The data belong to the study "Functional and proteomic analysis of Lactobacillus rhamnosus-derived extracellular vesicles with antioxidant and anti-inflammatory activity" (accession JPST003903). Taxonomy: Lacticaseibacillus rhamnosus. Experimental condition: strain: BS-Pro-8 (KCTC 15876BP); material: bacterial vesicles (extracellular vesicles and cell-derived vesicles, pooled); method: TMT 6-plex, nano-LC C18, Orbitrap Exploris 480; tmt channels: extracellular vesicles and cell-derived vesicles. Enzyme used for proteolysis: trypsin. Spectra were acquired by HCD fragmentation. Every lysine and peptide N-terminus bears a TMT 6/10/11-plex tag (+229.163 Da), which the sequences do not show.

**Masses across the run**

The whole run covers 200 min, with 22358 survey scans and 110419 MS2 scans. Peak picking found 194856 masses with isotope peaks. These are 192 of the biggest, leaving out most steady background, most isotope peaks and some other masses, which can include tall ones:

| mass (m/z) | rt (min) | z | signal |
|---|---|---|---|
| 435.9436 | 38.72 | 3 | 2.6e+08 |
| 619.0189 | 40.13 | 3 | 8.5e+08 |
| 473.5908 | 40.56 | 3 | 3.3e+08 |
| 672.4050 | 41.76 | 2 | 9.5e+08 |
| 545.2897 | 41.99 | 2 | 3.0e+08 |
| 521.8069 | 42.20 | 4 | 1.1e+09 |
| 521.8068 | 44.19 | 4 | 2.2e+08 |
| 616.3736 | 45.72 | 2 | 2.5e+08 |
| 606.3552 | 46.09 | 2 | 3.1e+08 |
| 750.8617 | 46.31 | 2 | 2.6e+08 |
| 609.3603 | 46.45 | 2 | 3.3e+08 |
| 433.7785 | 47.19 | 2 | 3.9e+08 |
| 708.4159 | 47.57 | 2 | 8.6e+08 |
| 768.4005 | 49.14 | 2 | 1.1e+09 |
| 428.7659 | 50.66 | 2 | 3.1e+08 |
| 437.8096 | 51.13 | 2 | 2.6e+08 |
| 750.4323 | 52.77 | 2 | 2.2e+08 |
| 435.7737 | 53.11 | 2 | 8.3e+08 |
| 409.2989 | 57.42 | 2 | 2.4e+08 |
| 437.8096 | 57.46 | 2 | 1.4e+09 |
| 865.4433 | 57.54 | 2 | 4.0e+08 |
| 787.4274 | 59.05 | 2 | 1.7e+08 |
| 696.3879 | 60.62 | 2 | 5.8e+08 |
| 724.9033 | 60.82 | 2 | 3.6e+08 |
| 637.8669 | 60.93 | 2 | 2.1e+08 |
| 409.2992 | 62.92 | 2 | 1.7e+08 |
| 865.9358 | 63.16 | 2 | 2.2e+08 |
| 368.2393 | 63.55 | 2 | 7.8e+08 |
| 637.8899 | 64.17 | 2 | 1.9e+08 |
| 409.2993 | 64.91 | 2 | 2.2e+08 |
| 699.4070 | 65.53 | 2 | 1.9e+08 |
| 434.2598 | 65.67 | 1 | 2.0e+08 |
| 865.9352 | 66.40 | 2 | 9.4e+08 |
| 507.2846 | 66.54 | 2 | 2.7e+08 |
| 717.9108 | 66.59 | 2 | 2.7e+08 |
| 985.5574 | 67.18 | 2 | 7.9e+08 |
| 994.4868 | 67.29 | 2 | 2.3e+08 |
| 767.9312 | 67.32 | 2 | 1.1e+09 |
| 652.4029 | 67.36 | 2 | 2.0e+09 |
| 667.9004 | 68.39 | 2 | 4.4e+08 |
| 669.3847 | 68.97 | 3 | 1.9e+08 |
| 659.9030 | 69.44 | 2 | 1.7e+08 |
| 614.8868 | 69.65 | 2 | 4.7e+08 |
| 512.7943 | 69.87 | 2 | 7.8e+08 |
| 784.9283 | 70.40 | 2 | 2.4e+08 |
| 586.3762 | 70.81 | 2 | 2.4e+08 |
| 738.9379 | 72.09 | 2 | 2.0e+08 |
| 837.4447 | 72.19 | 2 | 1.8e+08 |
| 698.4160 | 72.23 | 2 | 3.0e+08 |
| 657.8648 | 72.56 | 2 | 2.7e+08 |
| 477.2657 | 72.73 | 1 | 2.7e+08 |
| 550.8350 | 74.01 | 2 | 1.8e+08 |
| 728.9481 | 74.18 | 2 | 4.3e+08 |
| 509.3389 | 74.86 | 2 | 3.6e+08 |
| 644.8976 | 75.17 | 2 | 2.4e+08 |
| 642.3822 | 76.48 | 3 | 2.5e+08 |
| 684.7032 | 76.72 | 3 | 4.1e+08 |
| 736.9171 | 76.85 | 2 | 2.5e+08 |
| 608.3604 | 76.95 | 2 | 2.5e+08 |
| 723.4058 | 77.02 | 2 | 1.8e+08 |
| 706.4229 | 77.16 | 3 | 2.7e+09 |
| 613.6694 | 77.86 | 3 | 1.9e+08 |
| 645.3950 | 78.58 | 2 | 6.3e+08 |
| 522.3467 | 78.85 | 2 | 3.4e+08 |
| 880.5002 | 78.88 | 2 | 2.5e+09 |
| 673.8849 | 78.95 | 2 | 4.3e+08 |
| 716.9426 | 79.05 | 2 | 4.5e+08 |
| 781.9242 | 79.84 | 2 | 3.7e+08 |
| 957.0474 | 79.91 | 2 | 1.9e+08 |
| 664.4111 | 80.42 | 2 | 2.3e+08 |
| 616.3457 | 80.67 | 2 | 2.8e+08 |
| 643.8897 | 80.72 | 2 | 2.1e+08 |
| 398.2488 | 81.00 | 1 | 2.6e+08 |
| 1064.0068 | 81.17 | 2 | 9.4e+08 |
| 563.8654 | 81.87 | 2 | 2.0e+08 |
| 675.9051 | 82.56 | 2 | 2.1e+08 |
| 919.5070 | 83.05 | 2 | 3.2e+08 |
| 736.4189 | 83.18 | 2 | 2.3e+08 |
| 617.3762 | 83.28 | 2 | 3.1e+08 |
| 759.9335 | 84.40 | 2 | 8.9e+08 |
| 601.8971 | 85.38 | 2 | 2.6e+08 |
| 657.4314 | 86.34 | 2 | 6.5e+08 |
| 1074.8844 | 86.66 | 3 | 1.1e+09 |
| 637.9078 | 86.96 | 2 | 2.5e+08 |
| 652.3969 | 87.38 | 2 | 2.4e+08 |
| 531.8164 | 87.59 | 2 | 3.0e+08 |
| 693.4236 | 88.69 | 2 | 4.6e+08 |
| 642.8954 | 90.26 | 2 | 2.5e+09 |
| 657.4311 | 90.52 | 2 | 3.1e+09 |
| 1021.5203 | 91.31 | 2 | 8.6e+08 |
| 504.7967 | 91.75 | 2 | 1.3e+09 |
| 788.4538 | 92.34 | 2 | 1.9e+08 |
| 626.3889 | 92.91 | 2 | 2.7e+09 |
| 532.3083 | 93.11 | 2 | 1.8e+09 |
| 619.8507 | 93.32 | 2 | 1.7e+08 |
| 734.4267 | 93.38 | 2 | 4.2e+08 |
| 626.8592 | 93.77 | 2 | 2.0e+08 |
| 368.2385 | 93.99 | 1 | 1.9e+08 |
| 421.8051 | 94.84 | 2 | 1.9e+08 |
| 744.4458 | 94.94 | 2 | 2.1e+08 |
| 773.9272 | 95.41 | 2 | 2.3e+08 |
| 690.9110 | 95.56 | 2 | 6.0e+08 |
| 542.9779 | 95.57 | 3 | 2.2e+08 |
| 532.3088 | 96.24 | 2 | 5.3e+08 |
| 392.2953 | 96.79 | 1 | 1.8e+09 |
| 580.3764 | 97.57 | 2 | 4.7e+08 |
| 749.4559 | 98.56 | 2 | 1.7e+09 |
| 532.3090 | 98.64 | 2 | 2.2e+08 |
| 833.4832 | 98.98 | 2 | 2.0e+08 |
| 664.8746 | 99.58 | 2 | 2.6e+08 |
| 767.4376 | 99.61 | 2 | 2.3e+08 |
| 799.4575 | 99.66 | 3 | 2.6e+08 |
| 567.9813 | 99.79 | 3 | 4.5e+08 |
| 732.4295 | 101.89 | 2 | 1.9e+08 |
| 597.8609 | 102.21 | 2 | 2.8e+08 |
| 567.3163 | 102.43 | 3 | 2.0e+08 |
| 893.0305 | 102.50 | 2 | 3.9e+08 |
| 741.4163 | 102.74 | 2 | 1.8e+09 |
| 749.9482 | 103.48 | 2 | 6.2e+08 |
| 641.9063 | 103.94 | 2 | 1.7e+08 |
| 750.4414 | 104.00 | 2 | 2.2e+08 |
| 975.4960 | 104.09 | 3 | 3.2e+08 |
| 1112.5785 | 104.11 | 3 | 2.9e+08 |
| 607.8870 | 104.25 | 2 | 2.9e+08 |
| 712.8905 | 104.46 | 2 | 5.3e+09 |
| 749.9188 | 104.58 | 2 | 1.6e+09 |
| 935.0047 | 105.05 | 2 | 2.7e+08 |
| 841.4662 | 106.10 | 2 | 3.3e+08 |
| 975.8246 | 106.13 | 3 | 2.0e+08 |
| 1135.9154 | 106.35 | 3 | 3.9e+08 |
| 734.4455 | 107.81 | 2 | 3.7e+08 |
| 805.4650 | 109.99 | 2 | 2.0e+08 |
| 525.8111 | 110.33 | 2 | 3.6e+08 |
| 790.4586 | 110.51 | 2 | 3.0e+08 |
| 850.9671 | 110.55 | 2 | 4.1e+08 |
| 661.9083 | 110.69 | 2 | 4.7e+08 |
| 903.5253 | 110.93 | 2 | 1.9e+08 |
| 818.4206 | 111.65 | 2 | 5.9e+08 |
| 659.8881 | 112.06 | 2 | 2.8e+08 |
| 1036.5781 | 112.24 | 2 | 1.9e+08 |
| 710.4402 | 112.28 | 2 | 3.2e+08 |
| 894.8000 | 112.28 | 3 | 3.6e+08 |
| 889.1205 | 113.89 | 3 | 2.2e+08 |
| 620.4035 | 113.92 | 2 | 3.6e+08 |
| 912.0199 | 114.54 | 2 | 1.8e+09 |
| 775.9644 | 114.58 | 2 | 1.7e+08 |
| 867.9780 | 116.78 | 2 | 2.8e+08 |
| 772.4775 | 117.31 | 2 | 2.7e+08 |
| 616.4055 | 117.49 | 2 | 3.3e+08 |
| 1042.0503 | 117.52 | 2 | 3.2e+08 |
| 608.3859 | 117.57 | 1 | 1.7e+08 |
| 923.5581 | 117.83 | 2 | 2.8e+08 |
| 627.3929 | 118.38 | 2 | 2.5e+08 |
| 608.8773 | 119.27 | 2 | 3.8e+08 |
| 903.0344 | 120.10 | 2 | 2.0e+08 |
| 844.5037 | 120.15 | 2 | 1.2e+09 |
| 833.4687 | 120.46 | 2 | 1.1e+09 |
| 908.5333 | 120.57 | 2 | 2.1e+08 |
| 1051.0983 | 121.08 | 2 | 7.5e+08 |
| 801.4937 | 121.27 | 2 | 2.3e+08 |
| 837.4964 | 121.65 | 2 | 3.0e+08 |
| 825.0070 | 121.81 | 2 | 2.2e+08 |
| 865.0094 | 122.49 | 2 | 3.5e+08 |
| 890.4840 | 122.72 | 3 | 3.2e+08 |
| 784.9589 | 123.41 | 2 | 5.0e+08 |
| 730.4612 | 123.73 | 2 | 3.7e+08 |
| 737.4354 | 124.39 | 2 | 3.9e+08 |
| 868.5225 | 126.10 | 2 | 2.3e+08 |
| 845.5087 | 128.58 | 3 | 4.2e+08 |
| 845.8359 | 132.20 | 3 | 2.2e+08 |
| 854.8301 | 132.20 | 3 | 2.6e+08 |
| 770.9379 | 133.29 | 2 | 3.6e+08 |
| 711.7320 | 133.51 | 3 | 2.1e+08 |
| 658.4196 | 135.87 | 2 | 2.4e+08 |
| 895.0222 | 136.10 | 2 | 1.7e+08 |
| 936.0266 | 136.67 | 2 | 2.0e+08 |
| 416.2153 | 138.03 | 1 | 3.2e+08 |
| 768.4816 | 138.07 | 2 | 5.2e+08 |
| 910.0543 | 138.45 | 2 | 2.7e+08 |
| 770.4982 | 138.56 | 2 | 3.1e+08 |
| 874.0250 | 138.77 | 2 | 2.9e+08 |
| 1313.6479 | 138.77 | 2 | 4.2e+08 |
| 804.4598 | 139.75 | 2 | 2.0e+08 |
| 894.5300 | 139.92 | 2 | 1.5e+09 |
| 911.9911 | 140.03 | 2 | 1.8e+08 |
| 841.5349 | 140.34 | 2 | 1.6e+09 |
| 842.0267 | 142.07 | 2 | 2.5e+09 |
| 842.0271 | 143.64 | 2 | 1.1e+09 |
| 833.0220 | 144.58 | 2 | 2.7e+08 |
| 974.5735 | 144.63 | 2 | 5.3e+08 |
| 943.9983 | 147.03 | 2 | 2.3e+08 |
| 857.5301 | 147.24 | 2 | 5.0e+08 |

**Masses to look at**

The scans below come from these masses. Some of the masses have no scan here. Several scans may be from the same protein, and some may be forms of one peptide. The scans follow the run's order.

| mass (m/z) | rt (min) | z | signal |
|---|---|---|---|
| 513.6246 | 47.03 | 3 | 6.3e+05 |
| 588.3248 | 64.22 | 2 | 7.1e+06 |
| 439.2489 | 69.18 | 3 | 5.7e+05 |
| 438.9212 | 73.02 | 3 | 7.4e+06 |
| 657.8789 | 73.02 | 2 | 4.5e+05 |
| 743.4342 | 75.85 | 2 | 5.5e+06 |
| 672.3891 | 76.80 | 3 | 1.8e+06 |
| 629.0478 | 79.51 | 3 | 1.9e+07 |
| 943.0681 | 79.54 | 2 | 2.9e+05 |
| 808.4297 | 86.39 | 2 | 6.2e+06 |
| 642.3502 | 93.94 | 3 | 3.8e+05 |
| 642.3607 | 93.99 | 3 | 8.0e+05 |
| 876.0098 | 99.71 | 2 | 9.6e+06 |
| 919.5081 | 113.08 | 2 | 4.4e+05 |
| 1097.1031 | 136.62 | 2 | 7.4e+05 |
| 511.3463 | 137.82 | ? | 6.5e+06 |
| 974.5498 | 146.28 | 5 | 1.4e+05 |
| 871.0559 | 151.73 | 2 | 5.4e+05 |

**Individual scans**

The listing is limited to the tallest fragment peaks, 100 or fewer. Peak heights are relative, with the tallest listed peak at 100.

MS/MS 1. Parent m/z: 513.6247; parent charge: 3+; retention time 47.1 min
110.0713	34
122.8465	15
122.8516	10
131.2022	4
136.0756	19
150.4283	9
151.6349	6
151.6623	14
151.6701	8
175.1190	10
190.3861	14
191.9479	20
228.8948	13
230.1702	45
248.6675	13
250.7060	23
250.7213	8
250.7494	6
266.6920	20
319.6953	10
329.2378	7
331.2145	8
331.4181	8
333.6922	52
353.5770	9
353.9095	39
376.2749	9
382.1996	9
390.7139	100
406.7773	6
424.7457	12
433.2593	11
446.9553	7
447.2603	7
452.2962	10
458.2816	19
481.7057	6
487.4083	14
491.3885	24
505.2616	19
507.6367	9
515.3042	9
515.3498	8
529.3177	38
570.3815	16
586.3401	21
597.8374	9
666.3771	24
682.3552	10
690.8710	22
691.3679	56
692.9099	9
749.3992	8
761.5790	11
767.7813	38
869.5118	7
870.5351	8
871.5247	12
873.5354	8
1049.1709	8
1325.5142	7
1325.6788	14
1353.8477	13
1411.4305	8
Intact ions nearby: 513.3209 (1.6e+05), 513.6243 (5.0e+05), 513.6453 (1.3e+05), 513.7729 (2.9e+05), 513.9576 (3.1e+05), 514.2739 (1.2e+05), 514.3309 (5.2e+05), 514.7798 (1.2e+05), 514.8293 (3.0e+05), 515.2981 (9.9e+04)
Suggested sequence: DGLAYEEKR
ID confidence: highly likely, 85%
Could also be: another sequence or form [less likely, 15%]
Protein: Aspartyl/glutamyl-tRNA(Asn/Gln) amidotransferase subunit B (gatB, A0A0J6UXP7)
Fragment ions: imm(Y) = 136.0756, y1 = 175.1190, tag ion = 230.1702, y2^2 = 266.6920, y3^2 = 331.2145, b3 = 515.3042, y2-NH3 = 515.3498, b4 = 586.3401, y8^2 = 597.8374, b5 = 749.3992

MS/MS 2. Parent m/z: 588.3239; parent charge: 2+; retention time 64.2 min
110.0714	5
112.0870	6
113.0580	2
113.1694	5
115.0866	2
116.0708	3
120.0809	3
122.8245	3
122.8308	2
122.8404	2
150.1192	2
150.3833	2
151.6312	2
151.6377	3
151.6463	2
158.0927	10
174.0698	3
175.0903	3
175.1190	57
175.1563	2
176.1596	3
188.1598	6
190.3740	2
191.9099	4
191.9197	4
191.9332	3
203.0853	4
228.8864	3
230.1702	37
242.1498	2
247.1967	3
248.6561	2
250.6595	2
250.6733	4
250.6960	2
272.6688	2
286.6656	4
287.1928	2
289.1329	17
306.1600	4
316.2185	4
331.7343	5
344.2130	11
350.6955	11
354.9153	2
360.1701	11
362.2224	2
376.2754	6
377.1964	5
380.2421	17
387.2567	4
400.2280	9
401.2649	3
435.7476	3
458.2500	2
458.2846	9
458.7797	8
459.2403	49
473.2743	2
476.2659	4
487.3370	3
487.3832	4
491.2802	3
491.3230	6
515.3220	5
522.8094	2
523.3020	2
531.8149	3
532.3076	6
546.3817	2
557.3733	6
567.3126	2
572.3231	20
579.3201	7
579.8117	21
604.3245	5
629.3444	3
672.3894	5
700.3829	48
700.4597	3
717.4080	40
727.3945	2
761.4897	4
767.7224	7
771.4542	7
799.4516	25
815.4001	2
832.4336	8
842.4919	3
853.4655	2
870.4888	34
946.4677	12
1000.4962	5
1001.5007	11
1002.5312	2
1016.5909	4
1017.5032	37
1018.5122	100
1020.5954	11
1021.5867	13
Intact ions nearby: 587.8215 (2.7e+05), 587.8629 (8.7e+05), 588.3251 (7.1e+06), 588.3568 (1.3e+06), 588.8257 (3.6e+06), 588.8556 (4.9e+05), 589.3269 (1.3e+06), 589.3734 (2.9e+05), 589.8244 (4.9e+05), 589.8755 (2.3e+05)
Suggested sequence: NDLQVAMR
ID confidence: almost certain, 99%
Protein: DUF1149 domain-containing protein (BWR10_04110, A0A0E3CQS5)
Fragment ions: imm(R-NH3) = 112.0870, y1-NH3 = 158.0927, internal AM-CO = 175.0903, y1 = 175.1190, internal AM = 203.0853, tag ion = 230.1702, internal LQ = 242.1498, y2-NH3 = 289.1329, y2 = 306.1600, a1 = 316.2185, b1 = 344.2130, y6-NH3^2 = 350.6955, y3-NH3 = 360.1701, y3 = 377.1964, b2 = 459.2403, y4 = 476.2659, b3 = 572.3231, p-H2O^2 = 579.3201, p-NH3^2 = 579.8117, y5 = 604.3245, a4 = 672.3894, b4 = 700.3829, y6 = 717.4080, a5 = 771.4542, b5 = 799.4516, y7 = 832.4336, a6 = 842.4919, b6-NH3 = 853.4655, b6 = 870.4888

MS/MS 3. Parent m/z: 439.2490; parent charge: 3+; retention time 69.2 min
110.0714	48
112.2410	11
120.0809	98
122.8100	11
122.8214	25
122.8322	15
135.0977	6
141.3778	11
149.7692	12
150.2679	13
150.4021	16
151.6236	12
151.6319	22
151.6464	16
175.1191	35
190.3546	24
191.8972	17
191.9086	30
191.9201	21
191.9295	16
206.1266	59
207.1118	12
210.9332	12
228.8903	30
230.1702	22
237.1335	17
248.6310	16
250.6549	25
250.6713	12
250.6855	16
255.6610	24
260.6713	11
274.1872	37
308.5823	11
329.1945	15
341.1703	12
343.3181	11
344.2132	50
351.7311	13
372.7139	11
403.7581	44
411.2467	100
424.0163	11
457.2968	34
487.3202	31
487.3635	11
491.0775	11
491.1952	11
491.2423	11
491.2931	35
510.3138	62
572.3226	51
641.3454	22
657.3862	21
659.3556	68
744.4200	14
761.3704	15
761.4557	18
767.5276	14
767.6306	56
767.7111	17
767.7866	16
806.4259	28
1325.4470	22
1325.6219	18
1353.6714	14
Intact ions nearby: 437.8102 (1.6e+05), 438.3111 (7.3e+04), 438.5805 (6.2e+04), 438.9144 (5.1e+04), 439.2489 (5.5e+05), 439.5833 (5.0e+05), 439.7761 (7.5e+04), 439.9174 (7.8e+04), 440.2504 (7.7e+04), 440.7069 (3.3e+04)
Suggested sequence: NLN(deam)SFVHVR
ID confidence: almost certain, 99%
Protein: Aspartyl/glutamyl-tRNA(Asn/Gln) amidotransferase subunit B (gatB, A0A0J6UXP7)
Fragment ions: imm(H) = 110.0714, imm(F) = 120.0809, y1 = 175.1191, y3^2 = 206.1266, tag ion = 230.1702, internal VH = 237.1335, y4^2 = 255.6610, y2 = 274.1872, y5^2 = 329.1945, b1 = 344.2132, y6^2 = 372.7139, y3 = 411.2467, b2 = 457.2968, y4 = 510.3138, b3 = 572.3226, b4-H2O = 641.3454, y5 = 657.3862, b4 = 659.3556, y6 = 744.4200, b5 = 806.4259

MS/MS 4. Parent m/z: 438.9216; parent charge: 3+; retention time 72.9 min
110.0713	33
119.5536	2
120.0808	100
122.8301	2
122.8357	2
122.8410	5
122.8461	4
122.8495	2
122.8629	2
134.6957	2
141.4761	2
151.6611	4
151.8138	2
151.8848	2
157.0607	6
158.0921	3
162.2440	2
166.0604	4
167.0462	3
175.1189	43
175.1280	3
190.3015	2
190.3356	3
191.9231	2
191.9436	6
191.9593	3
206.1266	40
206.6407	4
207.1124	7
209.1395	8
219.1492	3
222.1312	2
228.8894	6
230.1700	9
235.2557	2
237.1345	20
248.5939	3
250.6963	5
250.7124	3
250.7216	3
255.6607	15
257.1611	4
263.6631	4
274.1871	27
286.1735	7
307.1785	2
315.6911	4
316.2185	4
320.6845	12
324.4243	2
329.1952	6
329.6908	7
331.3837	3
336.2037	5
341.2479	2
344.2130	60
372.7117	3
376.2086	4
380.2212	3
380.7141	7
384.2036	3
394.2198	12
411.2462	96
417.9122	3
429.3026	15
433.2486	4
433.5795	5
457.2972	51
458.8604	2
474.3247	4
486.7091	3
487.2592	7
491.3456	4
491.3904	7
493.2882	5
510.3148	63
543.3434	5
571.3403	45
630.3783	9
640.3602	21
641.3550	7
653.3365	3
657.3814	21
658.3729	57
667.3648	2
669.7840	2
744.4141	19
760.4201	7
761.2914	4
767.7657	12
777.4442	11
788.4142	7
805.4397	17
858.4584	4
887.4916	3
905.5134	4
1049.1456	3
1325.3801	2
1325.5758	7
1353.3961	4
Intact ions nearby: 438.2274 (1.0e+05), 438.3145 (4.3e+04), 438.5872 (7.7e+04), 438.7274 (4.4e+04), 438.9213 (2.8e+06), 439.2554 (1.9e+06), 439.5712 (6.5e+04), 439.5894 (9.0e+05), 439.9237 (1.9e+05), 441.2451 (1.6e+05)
Relative to scan 3, this peptide measures about 0.98 Da lighter. Shared peaks include scan 3's y3, y3^2, y4, y4^2, y5, y5^2, y6 and y6^2. Shifted by that mass: that scan's b3 to 571.3403, b4 to 658.3729, b5 to 805.4397.
Suggested sequence: NLNSFVHVR
ID confidence: almost certain, 99%
Protein: Aspartyl/glutamyl-tRNA(Asn/Gln) amidotransferase subunit B (gatB, A0A0J6UXP7)
Fragment ions: imm(H) = 110.0713, imm(F) = 120.0808, y1-NH3 = 158.0921, y1 = 175.1189, y3^2 = 206.1266, internal VH-CO = 209.1395, tag ion = 230.1700, internal VH = 237.1345, y4^2 = 255.6607, y2-NH3 = 257.1611, y2 = 274.1871, a1 = 316.2185, y5-NH3^2 = 320.6845, y5^2 = 329.1952, internal VHV = 336.2037, b1 = 344.2130, y6^2 = 372.7117, internal FVH = 384.2036, y3-NH3 = 394.2198, y3 = 411.2462, a2 = 429.3026, p-NH3^3 = 433.2486, p-NH3^3 13C = 433.5795, b2 = 457.2972, y4-NH3 = 493.2882, y4 = 510.3148, a3 = 543.3434, b3 = 571.3403, a4 = 630.3783, b4-H2O = 640.3602, y5 = 657.3814, b4 = 658.3729, y6 = 744.4141, a5 = 777.4442, b5-NH3 = 788.4142, b5 = 805.4397, y7 = 858.4584

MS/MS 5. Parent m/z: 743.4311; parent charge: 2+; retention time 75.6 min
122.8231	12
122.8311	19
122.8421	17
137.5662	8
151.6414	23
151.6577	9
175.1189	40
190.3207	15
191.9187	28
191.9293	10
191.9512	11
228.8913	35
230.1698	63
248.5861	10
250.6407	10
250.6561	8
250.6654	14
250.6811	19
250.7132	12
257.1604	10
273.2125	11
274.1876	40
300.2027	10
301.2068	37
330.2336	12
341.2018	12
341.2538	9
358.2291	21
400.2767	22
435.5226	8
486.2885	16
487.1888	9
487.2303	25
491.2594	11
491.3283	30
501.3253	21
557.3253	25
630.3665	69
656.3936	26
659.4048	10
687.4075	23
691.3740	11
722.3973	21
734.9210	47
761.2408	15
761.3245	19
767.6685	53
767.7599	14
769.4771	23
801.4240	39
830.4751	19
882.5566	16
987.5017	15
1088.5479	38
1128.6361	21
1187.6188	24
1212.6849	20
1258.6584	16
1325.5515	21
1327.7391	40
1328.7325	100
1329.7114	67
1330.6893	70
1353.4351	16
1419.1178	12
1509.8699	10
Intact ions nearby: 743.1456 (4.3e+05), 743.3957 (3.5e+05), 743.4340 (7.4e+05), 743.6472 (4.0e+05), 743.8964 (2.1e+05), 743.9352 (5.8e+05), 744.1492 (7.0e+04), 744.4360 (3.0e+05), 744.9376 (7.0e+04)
Suggested sequence: QQAVLLSGGEVR
ID confidence: almost certain, 99%
Protein: Aspartyl/glutamyl-tRNA(Asn/Gln) amidotransferase subunit B (gatB, A0A0J6UXP7)
Fragment ions: y1 = 175.1189, tag ion = 230.1698, y2-NH3 = 257.1604, y2 = 274.1876, a1 = 330.2336, b1 = 358.2291, b2 = 486.2885, b3 = 557.3253, b4 = 656.3936, p-NH3^2 = 734.9210, b5 = 769.4771, y8 = 830.4751, b6 = 882.5566, y11 = 1128.6361, b10 = 1212.6849

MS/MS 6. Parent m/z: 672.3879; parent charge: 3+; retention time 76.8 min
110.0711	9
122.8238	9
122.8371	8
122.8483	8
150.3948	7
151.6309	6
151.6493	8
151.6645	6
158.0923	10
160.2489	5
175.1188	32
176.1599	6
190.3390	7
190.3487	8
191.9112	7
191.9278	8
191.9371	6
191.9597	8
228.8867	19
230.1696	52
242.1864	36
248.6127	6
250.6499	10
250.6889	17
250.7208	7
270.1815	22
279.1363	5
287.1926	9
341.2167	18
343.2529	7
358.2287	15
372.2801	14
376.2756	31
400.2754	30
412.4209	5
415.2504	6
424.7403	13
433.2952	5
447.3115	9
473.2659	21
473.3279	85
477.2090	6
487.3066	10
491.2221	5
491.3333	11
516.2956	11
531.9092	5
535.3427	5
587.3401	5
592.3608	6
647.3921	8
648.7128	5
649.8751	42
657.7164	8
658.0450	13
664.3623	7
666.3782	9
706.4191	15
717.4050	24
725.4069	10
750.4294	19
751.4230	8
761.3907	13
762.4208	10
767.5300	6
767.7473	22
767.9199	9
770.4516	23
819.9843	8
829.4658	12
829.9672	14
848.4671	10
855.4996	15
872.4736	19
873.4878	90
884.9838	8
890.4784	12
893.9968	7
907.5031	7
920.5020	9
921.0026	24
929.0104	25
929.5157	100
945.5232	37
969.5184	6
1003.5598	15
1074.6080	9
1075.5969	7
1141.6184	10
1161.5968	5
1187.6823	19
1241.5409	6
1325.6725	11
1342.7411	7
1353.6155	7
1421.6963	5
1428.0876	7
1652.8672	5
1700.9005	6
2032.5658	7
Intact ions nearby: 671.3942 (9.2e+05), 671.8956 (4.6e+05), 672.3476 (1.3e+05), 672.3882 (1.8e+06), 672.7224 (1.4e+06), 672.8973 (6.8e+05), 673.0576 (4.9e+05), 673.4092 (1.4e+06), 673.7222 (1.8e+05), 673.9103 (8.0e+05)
Suggested sequence: QGTPVKNDLQVAMR
ID confidence: almost certain, 99%
Protein: DUF1149 domain-containing protein (BWR10_04110, A0A0E3CQS5)
Fragment ions: y1-NH3 = 158.0923, y1 = 175.1188, tag ion = 230.1696, b1 = 358.2287, b2 = 415.2504, b3 = 516.2956, b6^2 = 535.3427, b7^2 = 592.3608, b8^2 = 649.8751, p-H2O^3 = 666.3782, b9^2 = 706.4191, y6 = 717.4050, y11^2 = 750.4294, b10^2 = 770.4516, b11^2 = 819.9843, y13^2 = 829.4658, y13^2 13C = 829.9672, b12^2 = 855.4996

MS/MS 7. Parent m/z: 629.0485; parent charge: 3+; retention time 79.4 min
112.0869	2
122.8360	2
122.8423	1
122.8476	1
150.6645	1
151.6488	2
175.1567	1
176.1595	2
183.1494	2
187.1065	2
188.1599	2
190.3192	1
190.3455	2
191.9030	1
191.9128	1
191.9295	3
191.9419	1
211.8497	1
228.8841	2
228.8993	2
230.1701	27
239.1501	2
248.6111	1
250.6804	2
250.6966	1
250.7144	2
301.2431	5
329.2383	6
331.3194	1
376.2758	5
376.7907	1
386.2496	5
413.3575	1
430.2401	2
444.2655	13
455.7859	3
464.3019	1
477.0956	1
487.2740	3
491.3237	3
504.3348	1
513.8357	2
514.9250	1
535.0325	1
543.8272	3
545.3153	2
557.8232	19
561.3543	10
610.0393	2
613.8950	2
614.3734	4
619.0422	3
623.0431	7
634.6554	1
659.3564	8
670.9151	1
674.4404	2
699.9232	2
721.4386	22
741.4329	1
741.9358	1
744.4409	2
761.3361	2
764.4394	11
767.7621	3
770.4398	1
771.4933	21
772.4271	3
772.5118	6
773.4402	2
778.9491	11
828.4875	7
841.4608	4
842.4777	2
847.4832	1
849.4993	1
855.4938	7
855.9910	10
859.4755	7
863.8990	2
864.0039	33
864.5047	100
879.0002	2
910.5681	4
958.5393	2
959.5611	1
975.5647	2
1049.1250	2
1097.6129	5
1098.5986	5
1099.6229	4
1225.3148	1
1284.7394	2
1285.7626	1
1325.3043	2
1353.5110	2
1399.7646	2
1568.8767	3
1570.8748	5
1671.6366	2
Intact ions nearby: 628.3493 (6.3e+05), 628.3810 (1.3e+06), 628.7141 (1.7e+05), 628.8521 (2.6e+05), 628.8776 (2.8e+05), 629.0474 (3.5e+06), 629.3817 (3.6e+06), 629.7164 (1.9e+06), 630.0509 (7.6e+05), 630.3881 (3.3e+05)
Suggested sequence: VDTNLSVRPIGQK
ID confidence: almost certain, 99%
Protein: Aspartyl/glutamyl-tRNA(Asn/Gln) amidotransferase subunit B (gatB, A0A0J6UXP7)
Fragment ions: imm(R-NH3) = 112.0869, tag ion = 230.1701, a1 = 301.2431, b1 = 329.2383, y1 = 376.2758, y5^2 = 386.2496, b2 = 444.2655, y6-NH3^2 = 455.7859, y6^2 = 464.3019, y2 = 504.3348, y7^2 = 513.8357, b3 = 545.3153, b8^2 = 557.8232, y3 = 561.3543, y9^2 = 613.8950, p-H2O^3 = 623.0431, b4 = 659.3564, y10^2 = 670.9151, y4 = 674.4404, y11^2 = 721.4386, y12-NH3^2 = 770.4398, y5 = 771.4933, y12^2 = 778.9491, b6-H2O = 841.4608, b6 = 859.4755, y6-NH3 = 910.5681, b7 = 958.5393, b8-NH3 = 1097.6129

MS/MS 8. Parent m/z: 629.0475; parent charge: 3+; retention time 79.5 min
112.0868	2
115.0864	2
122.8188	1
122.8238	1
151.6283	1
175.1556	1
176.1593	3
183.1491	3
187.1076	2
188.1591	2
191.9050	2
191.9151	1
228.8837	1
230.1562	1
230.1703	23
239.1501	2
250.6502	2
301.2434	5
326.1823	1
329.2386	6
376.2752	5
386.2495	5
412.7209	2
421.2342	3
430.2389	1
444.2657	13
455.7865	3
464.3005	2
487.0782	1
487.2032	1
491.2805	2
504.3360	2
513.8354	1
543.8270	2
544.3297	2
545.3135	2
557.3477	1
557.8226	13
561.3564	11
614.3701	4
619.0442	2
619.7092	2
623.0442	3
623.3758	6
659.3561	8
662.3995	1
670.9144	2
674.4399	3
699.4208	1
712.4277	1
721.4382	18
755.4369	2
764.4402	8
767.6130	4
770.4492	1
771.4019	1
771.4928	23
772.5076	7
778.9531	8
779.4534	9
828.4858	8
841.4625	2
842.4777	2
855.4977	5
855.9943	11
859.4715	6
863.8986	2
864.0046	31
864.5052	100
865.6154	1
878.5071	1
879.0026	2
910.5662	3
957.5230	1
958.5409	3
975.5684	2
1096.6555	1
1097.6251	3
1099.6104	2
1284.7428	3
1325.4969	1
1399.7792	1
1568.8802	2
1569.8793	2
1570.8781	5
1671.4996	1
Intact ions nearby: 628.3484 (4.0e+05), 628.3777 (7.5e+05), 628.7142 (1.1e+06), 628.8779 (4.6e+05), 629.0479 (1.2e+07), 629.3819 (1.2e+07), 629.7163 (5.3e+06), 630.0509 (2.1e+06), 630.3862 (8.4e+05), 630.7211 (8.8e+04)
The same precursor as scan 7 and at about the same time. Recurring here: scan 7's y4, y5, y5^2, y6^2, y7^2, y10^2, y11^2 and y12^2.
Suggested sequence: VDTNLSVRPIGQK
ID confidence: almost certain, 99%
Protein: Aspartyl/glutamyl-tRNA(Asn/Gln) amidotransferase subunit B (gatB, A0A0J6UXP7)
Fragment ions: imm(R-NH3) = 112.0868, tag ion = 230.1703, a1 = 301.2434, b1 = 329.2386, y1 = 376.2752, y5^2 = 386.2495, b2 = 444.2657, y6-NH3^2 = 455.7865, y6^2 = 464.3005, y2 = 504.3360, y7^2 = 513.8354, y3-NH3 = 544.3297, b3 = 545.3135, y8^2 = 557.3477, b8^2 = 557.8226, y3 = 561.3564, p-H2O^3 = 623.0442, p-NH3^3 = 623.3758, b4 = 659.3561, y10-NH3^2 = 662.3995, y10^2 = 670.9144, y4 = 674.4399, y11-H2O^2 = 712.4277, y11^2 = 721.4382, b12^2 = 755.4369, y5 = 771.4928, y12^2 = 778.9531, y12^2 13C = 779.4534, b6-H2O = 841.4625, b6 = 859.4715, y6-NH3 = 910.5662, b7 = 958.5409, b8-NH3 = 1097.6251

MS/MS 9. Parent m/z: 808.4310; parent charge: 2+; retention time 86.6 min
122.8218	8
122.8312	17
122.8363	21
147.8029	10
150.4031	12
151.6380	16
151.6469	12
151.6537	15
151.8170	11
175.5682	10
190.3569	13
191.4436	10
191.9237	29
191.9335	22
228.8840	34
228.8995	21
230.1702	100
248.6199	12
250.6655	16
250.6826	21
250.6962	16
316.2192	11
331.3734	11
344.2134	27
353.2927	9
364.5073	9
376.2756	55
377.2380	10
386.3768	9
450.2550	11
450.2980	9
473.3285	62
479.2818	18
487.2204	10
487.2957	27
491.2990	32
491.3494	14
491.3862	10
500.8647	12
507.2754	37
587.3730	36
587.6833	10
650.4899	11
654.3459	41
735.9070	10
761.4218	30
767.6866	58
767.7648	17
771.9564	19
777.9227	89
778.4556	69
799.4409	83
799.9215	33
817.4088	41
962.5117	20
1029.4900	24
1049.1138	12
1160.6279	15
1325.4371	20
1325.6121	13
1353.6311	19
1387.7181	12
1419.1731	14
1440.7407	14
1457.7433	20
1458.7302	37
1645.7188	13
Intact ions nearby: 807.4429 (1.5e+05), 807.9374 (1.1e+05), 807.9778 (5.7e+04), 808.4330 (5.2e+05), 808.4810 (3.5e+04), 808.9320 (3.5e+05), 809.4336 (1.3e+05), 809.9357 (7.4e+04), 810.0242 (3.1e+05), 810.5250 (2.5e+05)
Suggested sequence: NYFYPDNPK
ID confidence: almost certain, 99%
Protein: Aspartyl/glutamyl-tRNA(Asn/Gln) amidotransferase subunit B (gatB, A0A0J6UXP7)
Fragment ions: tag ion = 230.1702, a1 = 316.2192, b1 = 344.2134, y1 = 376.2756, y2 = 473.3285, a2 = 479.2818, b2 = 507.2754, y3 = 587.3730, b3 = 654.3459, p-NH3^2 = 799.9215, b4 = 817.4088, y6 = 962.5117, b6 = 1029.4900

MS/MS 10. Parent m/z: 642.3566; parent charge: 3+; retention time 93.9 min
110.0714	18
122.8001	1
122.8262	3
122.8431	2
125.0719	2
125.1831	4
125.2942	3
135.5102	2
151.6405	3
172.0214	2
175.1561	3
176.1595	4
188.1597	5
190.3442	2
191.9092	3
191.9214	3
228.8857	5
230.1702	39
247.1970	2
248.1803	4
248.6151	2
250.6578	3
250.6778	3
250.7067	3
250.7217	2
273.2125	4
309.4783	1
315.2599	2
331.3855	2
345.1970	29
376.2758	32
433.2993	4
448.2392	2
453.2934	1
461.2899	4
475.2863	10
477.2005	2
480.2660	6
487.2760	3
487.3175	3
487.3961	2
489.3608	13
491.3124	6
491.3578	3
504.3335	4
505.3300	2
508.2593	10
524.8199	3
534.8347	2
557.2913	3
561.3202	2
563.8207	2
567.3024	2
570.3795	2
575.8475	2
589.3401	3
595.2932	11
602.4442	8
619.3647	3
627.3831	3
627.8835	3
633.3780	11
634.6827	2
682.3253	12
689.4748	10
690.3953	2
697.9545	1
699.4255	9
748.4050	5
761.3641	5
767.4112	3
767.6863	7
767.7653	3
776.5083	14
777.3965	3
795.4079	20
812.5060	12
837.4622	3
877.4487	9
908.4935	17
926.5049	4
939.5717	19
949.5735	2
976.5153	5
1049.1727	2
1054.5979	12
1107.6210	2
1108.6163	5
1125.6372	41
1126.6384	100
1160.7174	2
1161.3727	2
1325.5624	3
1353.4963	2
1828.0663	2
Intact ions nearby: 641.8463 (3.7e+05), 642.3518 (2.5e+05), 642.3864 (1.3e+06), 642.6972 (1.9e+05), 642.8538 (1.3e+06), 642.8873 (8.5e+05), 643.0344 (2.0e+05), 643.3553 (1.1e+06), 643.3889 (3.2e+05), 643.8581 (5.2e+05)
Suggested sequence: VGIAELHVEEDAGK
ID confidence: highly likely, 90%
Protein: Aspartyl/glutamyl-tRNA(Asn/Gln) amidotransferase subunit B (gatB, A0A0J6UXP7)
Fragment ions: imm(H) = 110.0714, tag ion = 230.1702, y1 = 376.2758, y2 = 433.2993, b7^2 = 475.2863, y3 = 504.3335, b8^2 = 524.8199, y8^2 = 557.2913, b4 = 570.3795, b9^2 = 589.3401, y4 = 619.3647, b5 = 699.4255, y5 = 748.4050, b6 = 812.5060, y6 = 877.4487, b7 = 949.5735, y7 = 976.5153

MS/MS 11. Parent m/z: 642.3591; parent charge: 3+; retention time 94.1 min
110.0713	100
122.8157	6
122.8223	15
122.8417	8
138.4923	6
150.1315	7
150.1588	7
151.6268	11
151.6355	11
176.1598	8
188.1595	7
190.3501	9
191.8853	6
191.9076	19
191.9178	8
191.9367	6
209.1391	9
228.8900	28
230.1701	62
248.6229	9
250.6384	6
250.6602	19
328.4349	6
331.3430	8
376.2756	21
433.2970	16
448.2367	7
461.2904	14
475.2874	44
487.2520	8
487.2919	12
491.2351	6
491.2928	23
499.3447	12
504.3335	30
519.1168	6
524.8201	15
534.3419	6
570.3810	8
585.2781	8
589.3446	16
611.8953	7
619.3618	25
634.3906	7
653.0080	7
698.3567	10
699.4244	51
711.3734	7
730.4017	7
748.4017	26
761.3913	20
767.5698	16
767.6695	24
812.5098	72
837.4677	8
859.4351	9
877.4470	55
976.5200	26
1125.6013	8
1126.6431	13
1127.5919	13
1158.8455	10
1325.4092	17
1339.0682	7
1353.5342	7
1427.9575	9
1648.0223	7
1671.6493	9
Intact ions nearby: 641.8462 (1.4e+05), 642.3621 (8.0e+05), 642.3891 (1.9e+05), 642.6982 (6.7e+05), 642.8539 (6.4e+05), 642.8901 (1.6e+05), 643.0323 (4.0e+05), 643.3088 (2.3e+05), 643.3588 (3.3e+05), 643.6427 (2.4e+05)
Same precursor as scan 10 and at about the same time. Recurring here: scan 10's b9^2, y1, y2, y3, y4, y5, y6 and y7.
Suggested sequence: VGIAELHVEEDAGK
ID confidence: highly likely, 90%
Protein: Aspartyl/glutamyl-tRNA(Asn/Gln) amidotransferase subunit B (gatB, A0A0J6UXP7)
Fragment ions: imm(H) = 110.0713, tag ion = 230.1701, y1 = 376.2756, y2 = 433.2970, b7^2 = 475.2874, b3 = 499.3447, y3 = 504.3335, b8^2 = 524.8201, b4 = 570.3810, b9^2 = 589.3446, y4 = 619.3618, b5 = 699.4244, b11^2 = 711.3734, y5 = 748.4017, b6 = 812.5098, y6-H2O = 859.4351, y6 = 877.4470, y7 = 976.5200

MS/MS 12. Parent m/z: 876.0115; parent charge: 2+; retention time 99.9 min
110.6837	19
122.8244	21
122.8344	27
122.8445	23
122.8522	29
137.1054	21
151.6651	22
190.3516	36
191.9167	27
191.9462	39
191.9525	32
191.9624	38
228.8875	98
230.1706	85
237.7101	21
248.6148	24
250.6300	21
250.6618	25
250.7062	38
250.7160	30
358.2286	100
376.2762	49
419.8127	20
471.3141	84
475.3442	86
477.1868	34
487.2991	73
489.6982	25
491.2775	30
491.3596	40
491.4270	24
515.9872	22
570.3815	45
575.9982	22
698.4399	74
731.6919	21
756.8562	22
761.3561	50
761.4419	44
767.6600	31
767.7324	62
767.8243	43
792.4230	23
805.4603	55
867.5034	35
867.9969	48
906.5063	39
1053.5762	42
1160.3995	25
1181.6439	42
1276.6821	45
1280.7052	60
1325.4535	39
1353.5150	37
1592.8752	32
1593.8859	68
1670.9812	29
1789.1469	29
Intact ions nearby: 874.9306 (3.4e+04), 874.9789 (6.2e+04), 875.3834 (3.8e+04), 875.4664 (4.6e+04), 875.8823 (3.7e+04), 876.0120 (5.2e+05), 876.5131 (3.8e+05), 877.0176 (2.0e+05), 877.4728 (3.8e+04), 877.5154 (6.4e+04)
Suggested sequence: QIVQFTGASDVK
ID confidence: almost certain, 99%
Protein: Aspartyl/glutamyl-tRNA(Asn/Gln) amidotransferase subunit B (gatB, A0A0J6UXP7)
Fragment ions: tag ion = 230.1706, b1 = 358.2286, y1 = 376.2762, b2 = 471.3141, y2 = 475.3442, b3 = 570.3815, b4 = 698.4399, y6 = 805.4603, p-NH3^2 = 867.5034, y7 = 906.5063, y8 = 1053.5762, y9 = 1181.6439, b10 = 1276.6821, y10 = 1280.7052

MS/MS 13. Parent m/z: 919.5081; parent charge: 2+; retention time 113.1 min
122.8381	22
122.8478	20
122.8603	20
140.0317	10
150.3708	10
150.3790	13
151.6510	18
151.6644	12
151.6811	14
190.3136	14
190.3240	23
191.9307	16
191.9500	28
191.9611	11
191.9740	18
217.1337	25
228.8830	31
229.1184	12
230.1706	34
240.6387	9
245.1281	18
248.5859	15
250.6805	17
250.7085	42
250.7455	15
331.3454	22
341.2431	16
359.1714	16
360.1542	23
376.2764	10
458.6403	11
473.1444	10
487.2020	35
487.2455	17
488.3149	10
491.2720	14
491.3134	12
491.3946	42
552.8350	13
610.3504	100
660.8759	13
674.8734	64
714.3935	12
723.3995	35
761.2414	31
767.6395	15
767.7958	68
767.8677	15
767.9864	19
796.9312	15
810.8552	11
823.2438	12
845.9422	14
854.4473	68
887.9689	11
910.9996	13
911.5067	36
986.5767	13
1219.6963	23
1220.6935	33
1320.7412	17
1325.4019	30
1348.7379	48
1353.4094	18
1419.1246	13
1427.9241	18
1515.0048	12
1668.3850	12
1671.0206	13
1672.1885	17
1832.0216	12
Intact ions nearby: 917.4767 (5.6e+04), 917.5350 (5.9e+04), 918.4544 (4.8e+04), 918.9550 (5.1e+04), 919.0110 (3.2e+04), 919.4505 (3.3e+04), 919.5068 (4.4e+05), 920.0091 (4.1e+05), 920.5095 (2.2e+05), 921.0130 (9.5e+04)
Suggested sequence: unknown

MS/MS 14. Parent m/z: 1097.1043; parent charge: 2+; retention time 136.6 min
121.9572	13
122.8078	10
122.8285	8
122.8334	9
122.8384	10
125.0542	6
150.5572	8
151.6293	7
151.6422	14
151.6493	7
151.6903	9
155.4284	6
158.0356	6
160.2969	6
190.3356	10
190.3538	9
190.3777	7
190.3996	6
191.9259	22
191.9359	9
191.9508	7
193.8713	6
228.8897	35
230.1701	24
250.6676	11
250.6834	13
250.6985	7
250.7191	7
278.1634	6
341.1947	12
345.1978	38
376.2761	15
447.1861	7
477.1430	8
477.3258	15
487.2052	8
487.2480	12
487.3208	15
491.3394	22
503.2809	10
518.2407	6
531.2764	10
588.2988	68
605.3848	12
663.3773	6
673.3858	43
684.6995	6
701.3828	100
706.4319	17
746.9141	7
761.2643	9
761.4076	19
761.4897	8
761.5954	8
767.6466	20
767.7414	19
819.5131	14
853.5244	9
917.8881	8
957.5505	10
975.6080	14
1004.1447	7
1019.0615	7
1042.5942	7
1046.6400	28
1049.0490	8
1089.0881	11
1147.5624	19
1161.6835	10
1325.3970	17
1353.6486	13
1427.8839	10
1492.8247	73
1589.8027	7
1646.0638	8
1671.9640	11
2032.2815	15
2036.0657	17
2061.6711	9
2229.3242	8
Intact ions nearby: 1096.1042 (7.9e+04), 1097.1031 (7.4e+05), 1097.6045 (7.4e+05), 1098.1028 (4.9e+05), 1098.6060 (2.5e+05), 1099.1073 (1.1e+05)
Suggested sequence: DWGIPAYDAGVLTQTK
ID confidence: almost certain, 99%
Protein: Aspartyl/glutamyl-tRNA(Asn/Gln) amidotransferase subunit B (gatB, A0A0J6UXP7)
Fragment ions: tag ion = 230.1701, b1 = 345.1978, y1 = 376.2761, internal PAYD = 447.1861, y2 = 477.3258, a2 = 503.2809, b2 = 531.2764, b3 = 588.2988, y3 = 605.3848, a4 = 673.3858, b4 = 701.3828, y4 = 706.4319, y12^2 = 746.9141, y5 = 819.5131, y7 = 975.6080, y8 = 1046.6400, b8 = 1147.5624, y12 = 1492.8247

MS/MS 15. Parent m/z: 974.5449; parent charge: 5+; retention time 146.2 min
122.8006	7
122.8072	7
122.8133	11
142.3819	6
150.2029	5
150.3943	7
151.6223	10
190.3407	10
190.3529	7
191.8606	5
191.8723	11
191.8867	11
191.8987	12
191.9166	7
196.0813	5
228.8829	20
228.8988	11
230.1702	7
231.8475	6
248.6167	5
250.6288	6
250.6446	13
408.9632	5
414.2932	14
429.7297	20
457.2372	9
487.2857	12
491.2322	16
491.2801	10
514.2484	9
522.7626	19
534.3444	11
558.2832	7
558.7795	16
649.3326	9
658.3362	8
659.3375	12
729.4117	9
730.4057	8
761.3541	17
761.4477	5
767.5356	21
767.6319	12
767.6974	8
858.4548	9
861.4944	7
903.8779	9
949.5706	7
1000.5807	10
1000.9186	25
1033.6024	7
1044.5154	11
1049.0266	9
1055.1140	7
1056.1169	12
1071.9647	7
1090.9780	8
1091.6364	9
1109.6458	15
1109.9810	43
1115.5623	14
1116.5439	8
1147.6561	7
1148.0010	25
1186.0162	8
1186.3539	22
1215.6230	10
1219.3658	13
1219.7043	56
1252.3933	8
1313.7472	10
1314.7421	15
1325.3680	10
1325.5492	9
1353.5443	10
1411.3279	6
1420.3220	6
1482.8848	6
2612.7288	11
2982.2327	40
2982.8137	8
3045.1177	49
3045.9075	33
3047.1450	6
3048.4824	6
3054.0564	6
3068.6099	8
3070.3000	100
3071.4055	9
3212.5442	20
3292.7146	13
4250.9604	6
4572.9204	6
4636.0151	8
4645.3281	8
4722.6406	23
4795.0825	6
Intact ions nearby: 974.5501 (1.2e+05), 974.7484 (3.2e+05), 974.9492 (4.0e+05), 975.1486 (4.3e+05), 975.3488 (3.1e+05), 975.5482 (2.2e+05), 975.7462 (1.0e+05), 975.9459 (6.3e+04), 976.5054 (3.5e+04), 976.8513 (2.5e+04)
Suggested sequence: AISNNEADAVTLDGGLVYEAGLKPNNLKPVVAEFHGTK
ID confidence: highly likely, 90%
Protein: Serotransferrin (TF, Q29443, Bos taurus), a common contaminant
Fragment ions: tag ion = 230.1702, b2 = 414.2932, y3 = 534.3444, b5 = 729.4117, b6 = 858.4548, y13^2 = 949.5706, y21^3 = 1000.5807, y21^3 13C = 1000.9186, y22^3 = 1033.6024, b8 = 1044.5154, y15^2 = 1055.1140, b9 = 1115.5623, y26^3 = 1147.6561, y10 = 1313.7472, y10 13C = 1314.7421, b26-NH3 = 3068.6099

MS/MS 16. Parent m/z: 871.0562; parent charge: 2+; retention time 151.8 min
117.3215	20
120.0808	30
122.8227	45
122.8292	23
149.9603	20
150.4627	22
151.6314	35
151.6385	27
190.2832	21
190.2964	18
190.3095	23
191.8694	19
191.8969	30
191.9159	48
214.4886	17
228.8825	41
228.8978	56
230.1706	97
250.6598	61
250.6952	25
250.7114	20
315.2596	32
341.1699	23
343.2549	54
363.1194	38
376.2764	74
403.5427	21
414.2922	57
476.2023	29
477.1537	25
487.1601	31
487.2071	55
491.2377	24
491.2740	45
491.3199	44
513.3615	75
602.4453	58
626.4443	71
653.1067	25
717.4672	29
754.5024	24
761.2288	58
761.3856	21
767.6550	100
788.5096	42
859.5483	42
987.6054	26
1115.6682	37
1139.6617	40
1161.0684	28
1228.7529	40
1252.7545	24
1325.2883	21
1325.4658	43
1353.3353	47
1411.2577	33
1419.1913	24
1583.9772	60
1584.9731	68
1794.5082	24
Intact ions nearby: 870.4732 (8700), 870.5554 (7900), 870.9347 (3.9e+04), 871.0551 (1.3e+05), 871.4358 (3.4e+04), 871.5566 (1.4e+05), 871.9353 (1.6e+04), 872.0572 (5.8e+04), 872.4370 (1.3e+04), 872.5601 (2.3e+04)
Suggested sequence: IAVLQQAADLLK
ID confidence: almost certain, 99%
Protein: HAD family hydrolase (E6L36_11665, A0AB74IE02)
Fragment ions: tag ion = 230.1706, a1 = 315.2596, b1 = 343.2549, y1 = 376.2764, b2 = 414.2922, b3 = 513.3615, y3 = 602.4453, b4 = 626.4443, y4 = 717.4672, b5 = 754.5024, y5 = 788.5096, y6 = 859.5483, y7 = 987.6054, y8 = 1115.6682, b9 = 1139.6617, y9 = 1228.7529, b10 = 1252.7545

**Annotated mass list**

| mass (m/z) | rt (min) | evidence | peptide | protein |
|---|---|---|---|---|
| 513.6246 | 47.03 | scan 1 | DGLAYEEKR | gatB |
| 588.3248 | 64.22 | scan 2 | NDLQVAMR | DUF1149 domain-containing protein (A0A0E3CQS5) |
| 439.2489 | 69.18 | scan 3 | NLN(deam)SFVHVR | gatB |
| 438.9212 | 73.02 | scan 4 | NLNSFVHVR | gatB |
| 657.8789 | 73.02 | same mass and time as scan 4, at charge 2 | NLNSFVHVR | gatB |
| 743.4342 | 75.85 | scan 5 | QQAVLLSGGEVR | gatB |
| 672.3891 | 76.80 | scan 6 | QGTPVKNDLQVAMR | DUF1149 domain-containing protein (A0A0E3CQS5) |
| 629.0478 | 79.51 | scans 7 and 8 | VDTNLSVRPIGQK | gatB |
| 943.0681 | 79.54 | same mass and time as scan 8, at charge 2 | VDTNLSVRPIGQK | gatB |
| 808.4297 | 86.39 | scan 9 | NYFYPDNPK | gatB |
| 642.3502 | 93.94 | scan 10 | VGIAELHVEEDAGK | gatB |
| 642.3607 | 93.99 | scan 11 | VGIAELHVEEDAGK | gatB |
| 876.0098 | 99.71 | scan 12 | QIVQFTGASDVK | gatB |
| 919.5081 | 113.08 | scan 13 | unknown | - |
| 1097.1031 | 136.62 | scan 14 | DWGIPAYDAGVLTQTK | gatB |
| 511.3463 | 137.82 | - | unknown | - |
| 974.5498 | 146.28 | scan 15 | AISNNEADAVTLDGGLVYEAGLKPNNLKPVVAEFHGTK | TF of Bos taurus, a contaminant |
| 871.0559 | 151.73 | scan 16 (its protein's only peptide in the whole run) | IAVLQQAADLLK | HAD family hydrolase (A0AB74IE02) (rests on one peptide) |

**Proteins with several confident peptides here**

- Scans 1, 3, 4, 5, 7, 8, 9, 10, 11, 12 and 14: 8 peptides of Aspartyl/glutamyl-tRNA(Asn/Gln) amidotransferase subunit B (gatB, A0A0J6UXP7). These scans cover residues 80-88, 116-129, 173-184, 192-204, 214-243 and 307-322 of its 476 residues.
- Scans 2 and 6: 2 peptides of DUF1149 domain-containing protein (BWR10_04110, A0A0E3CQS5). These scans cover residues 20-33 of its 135 residues.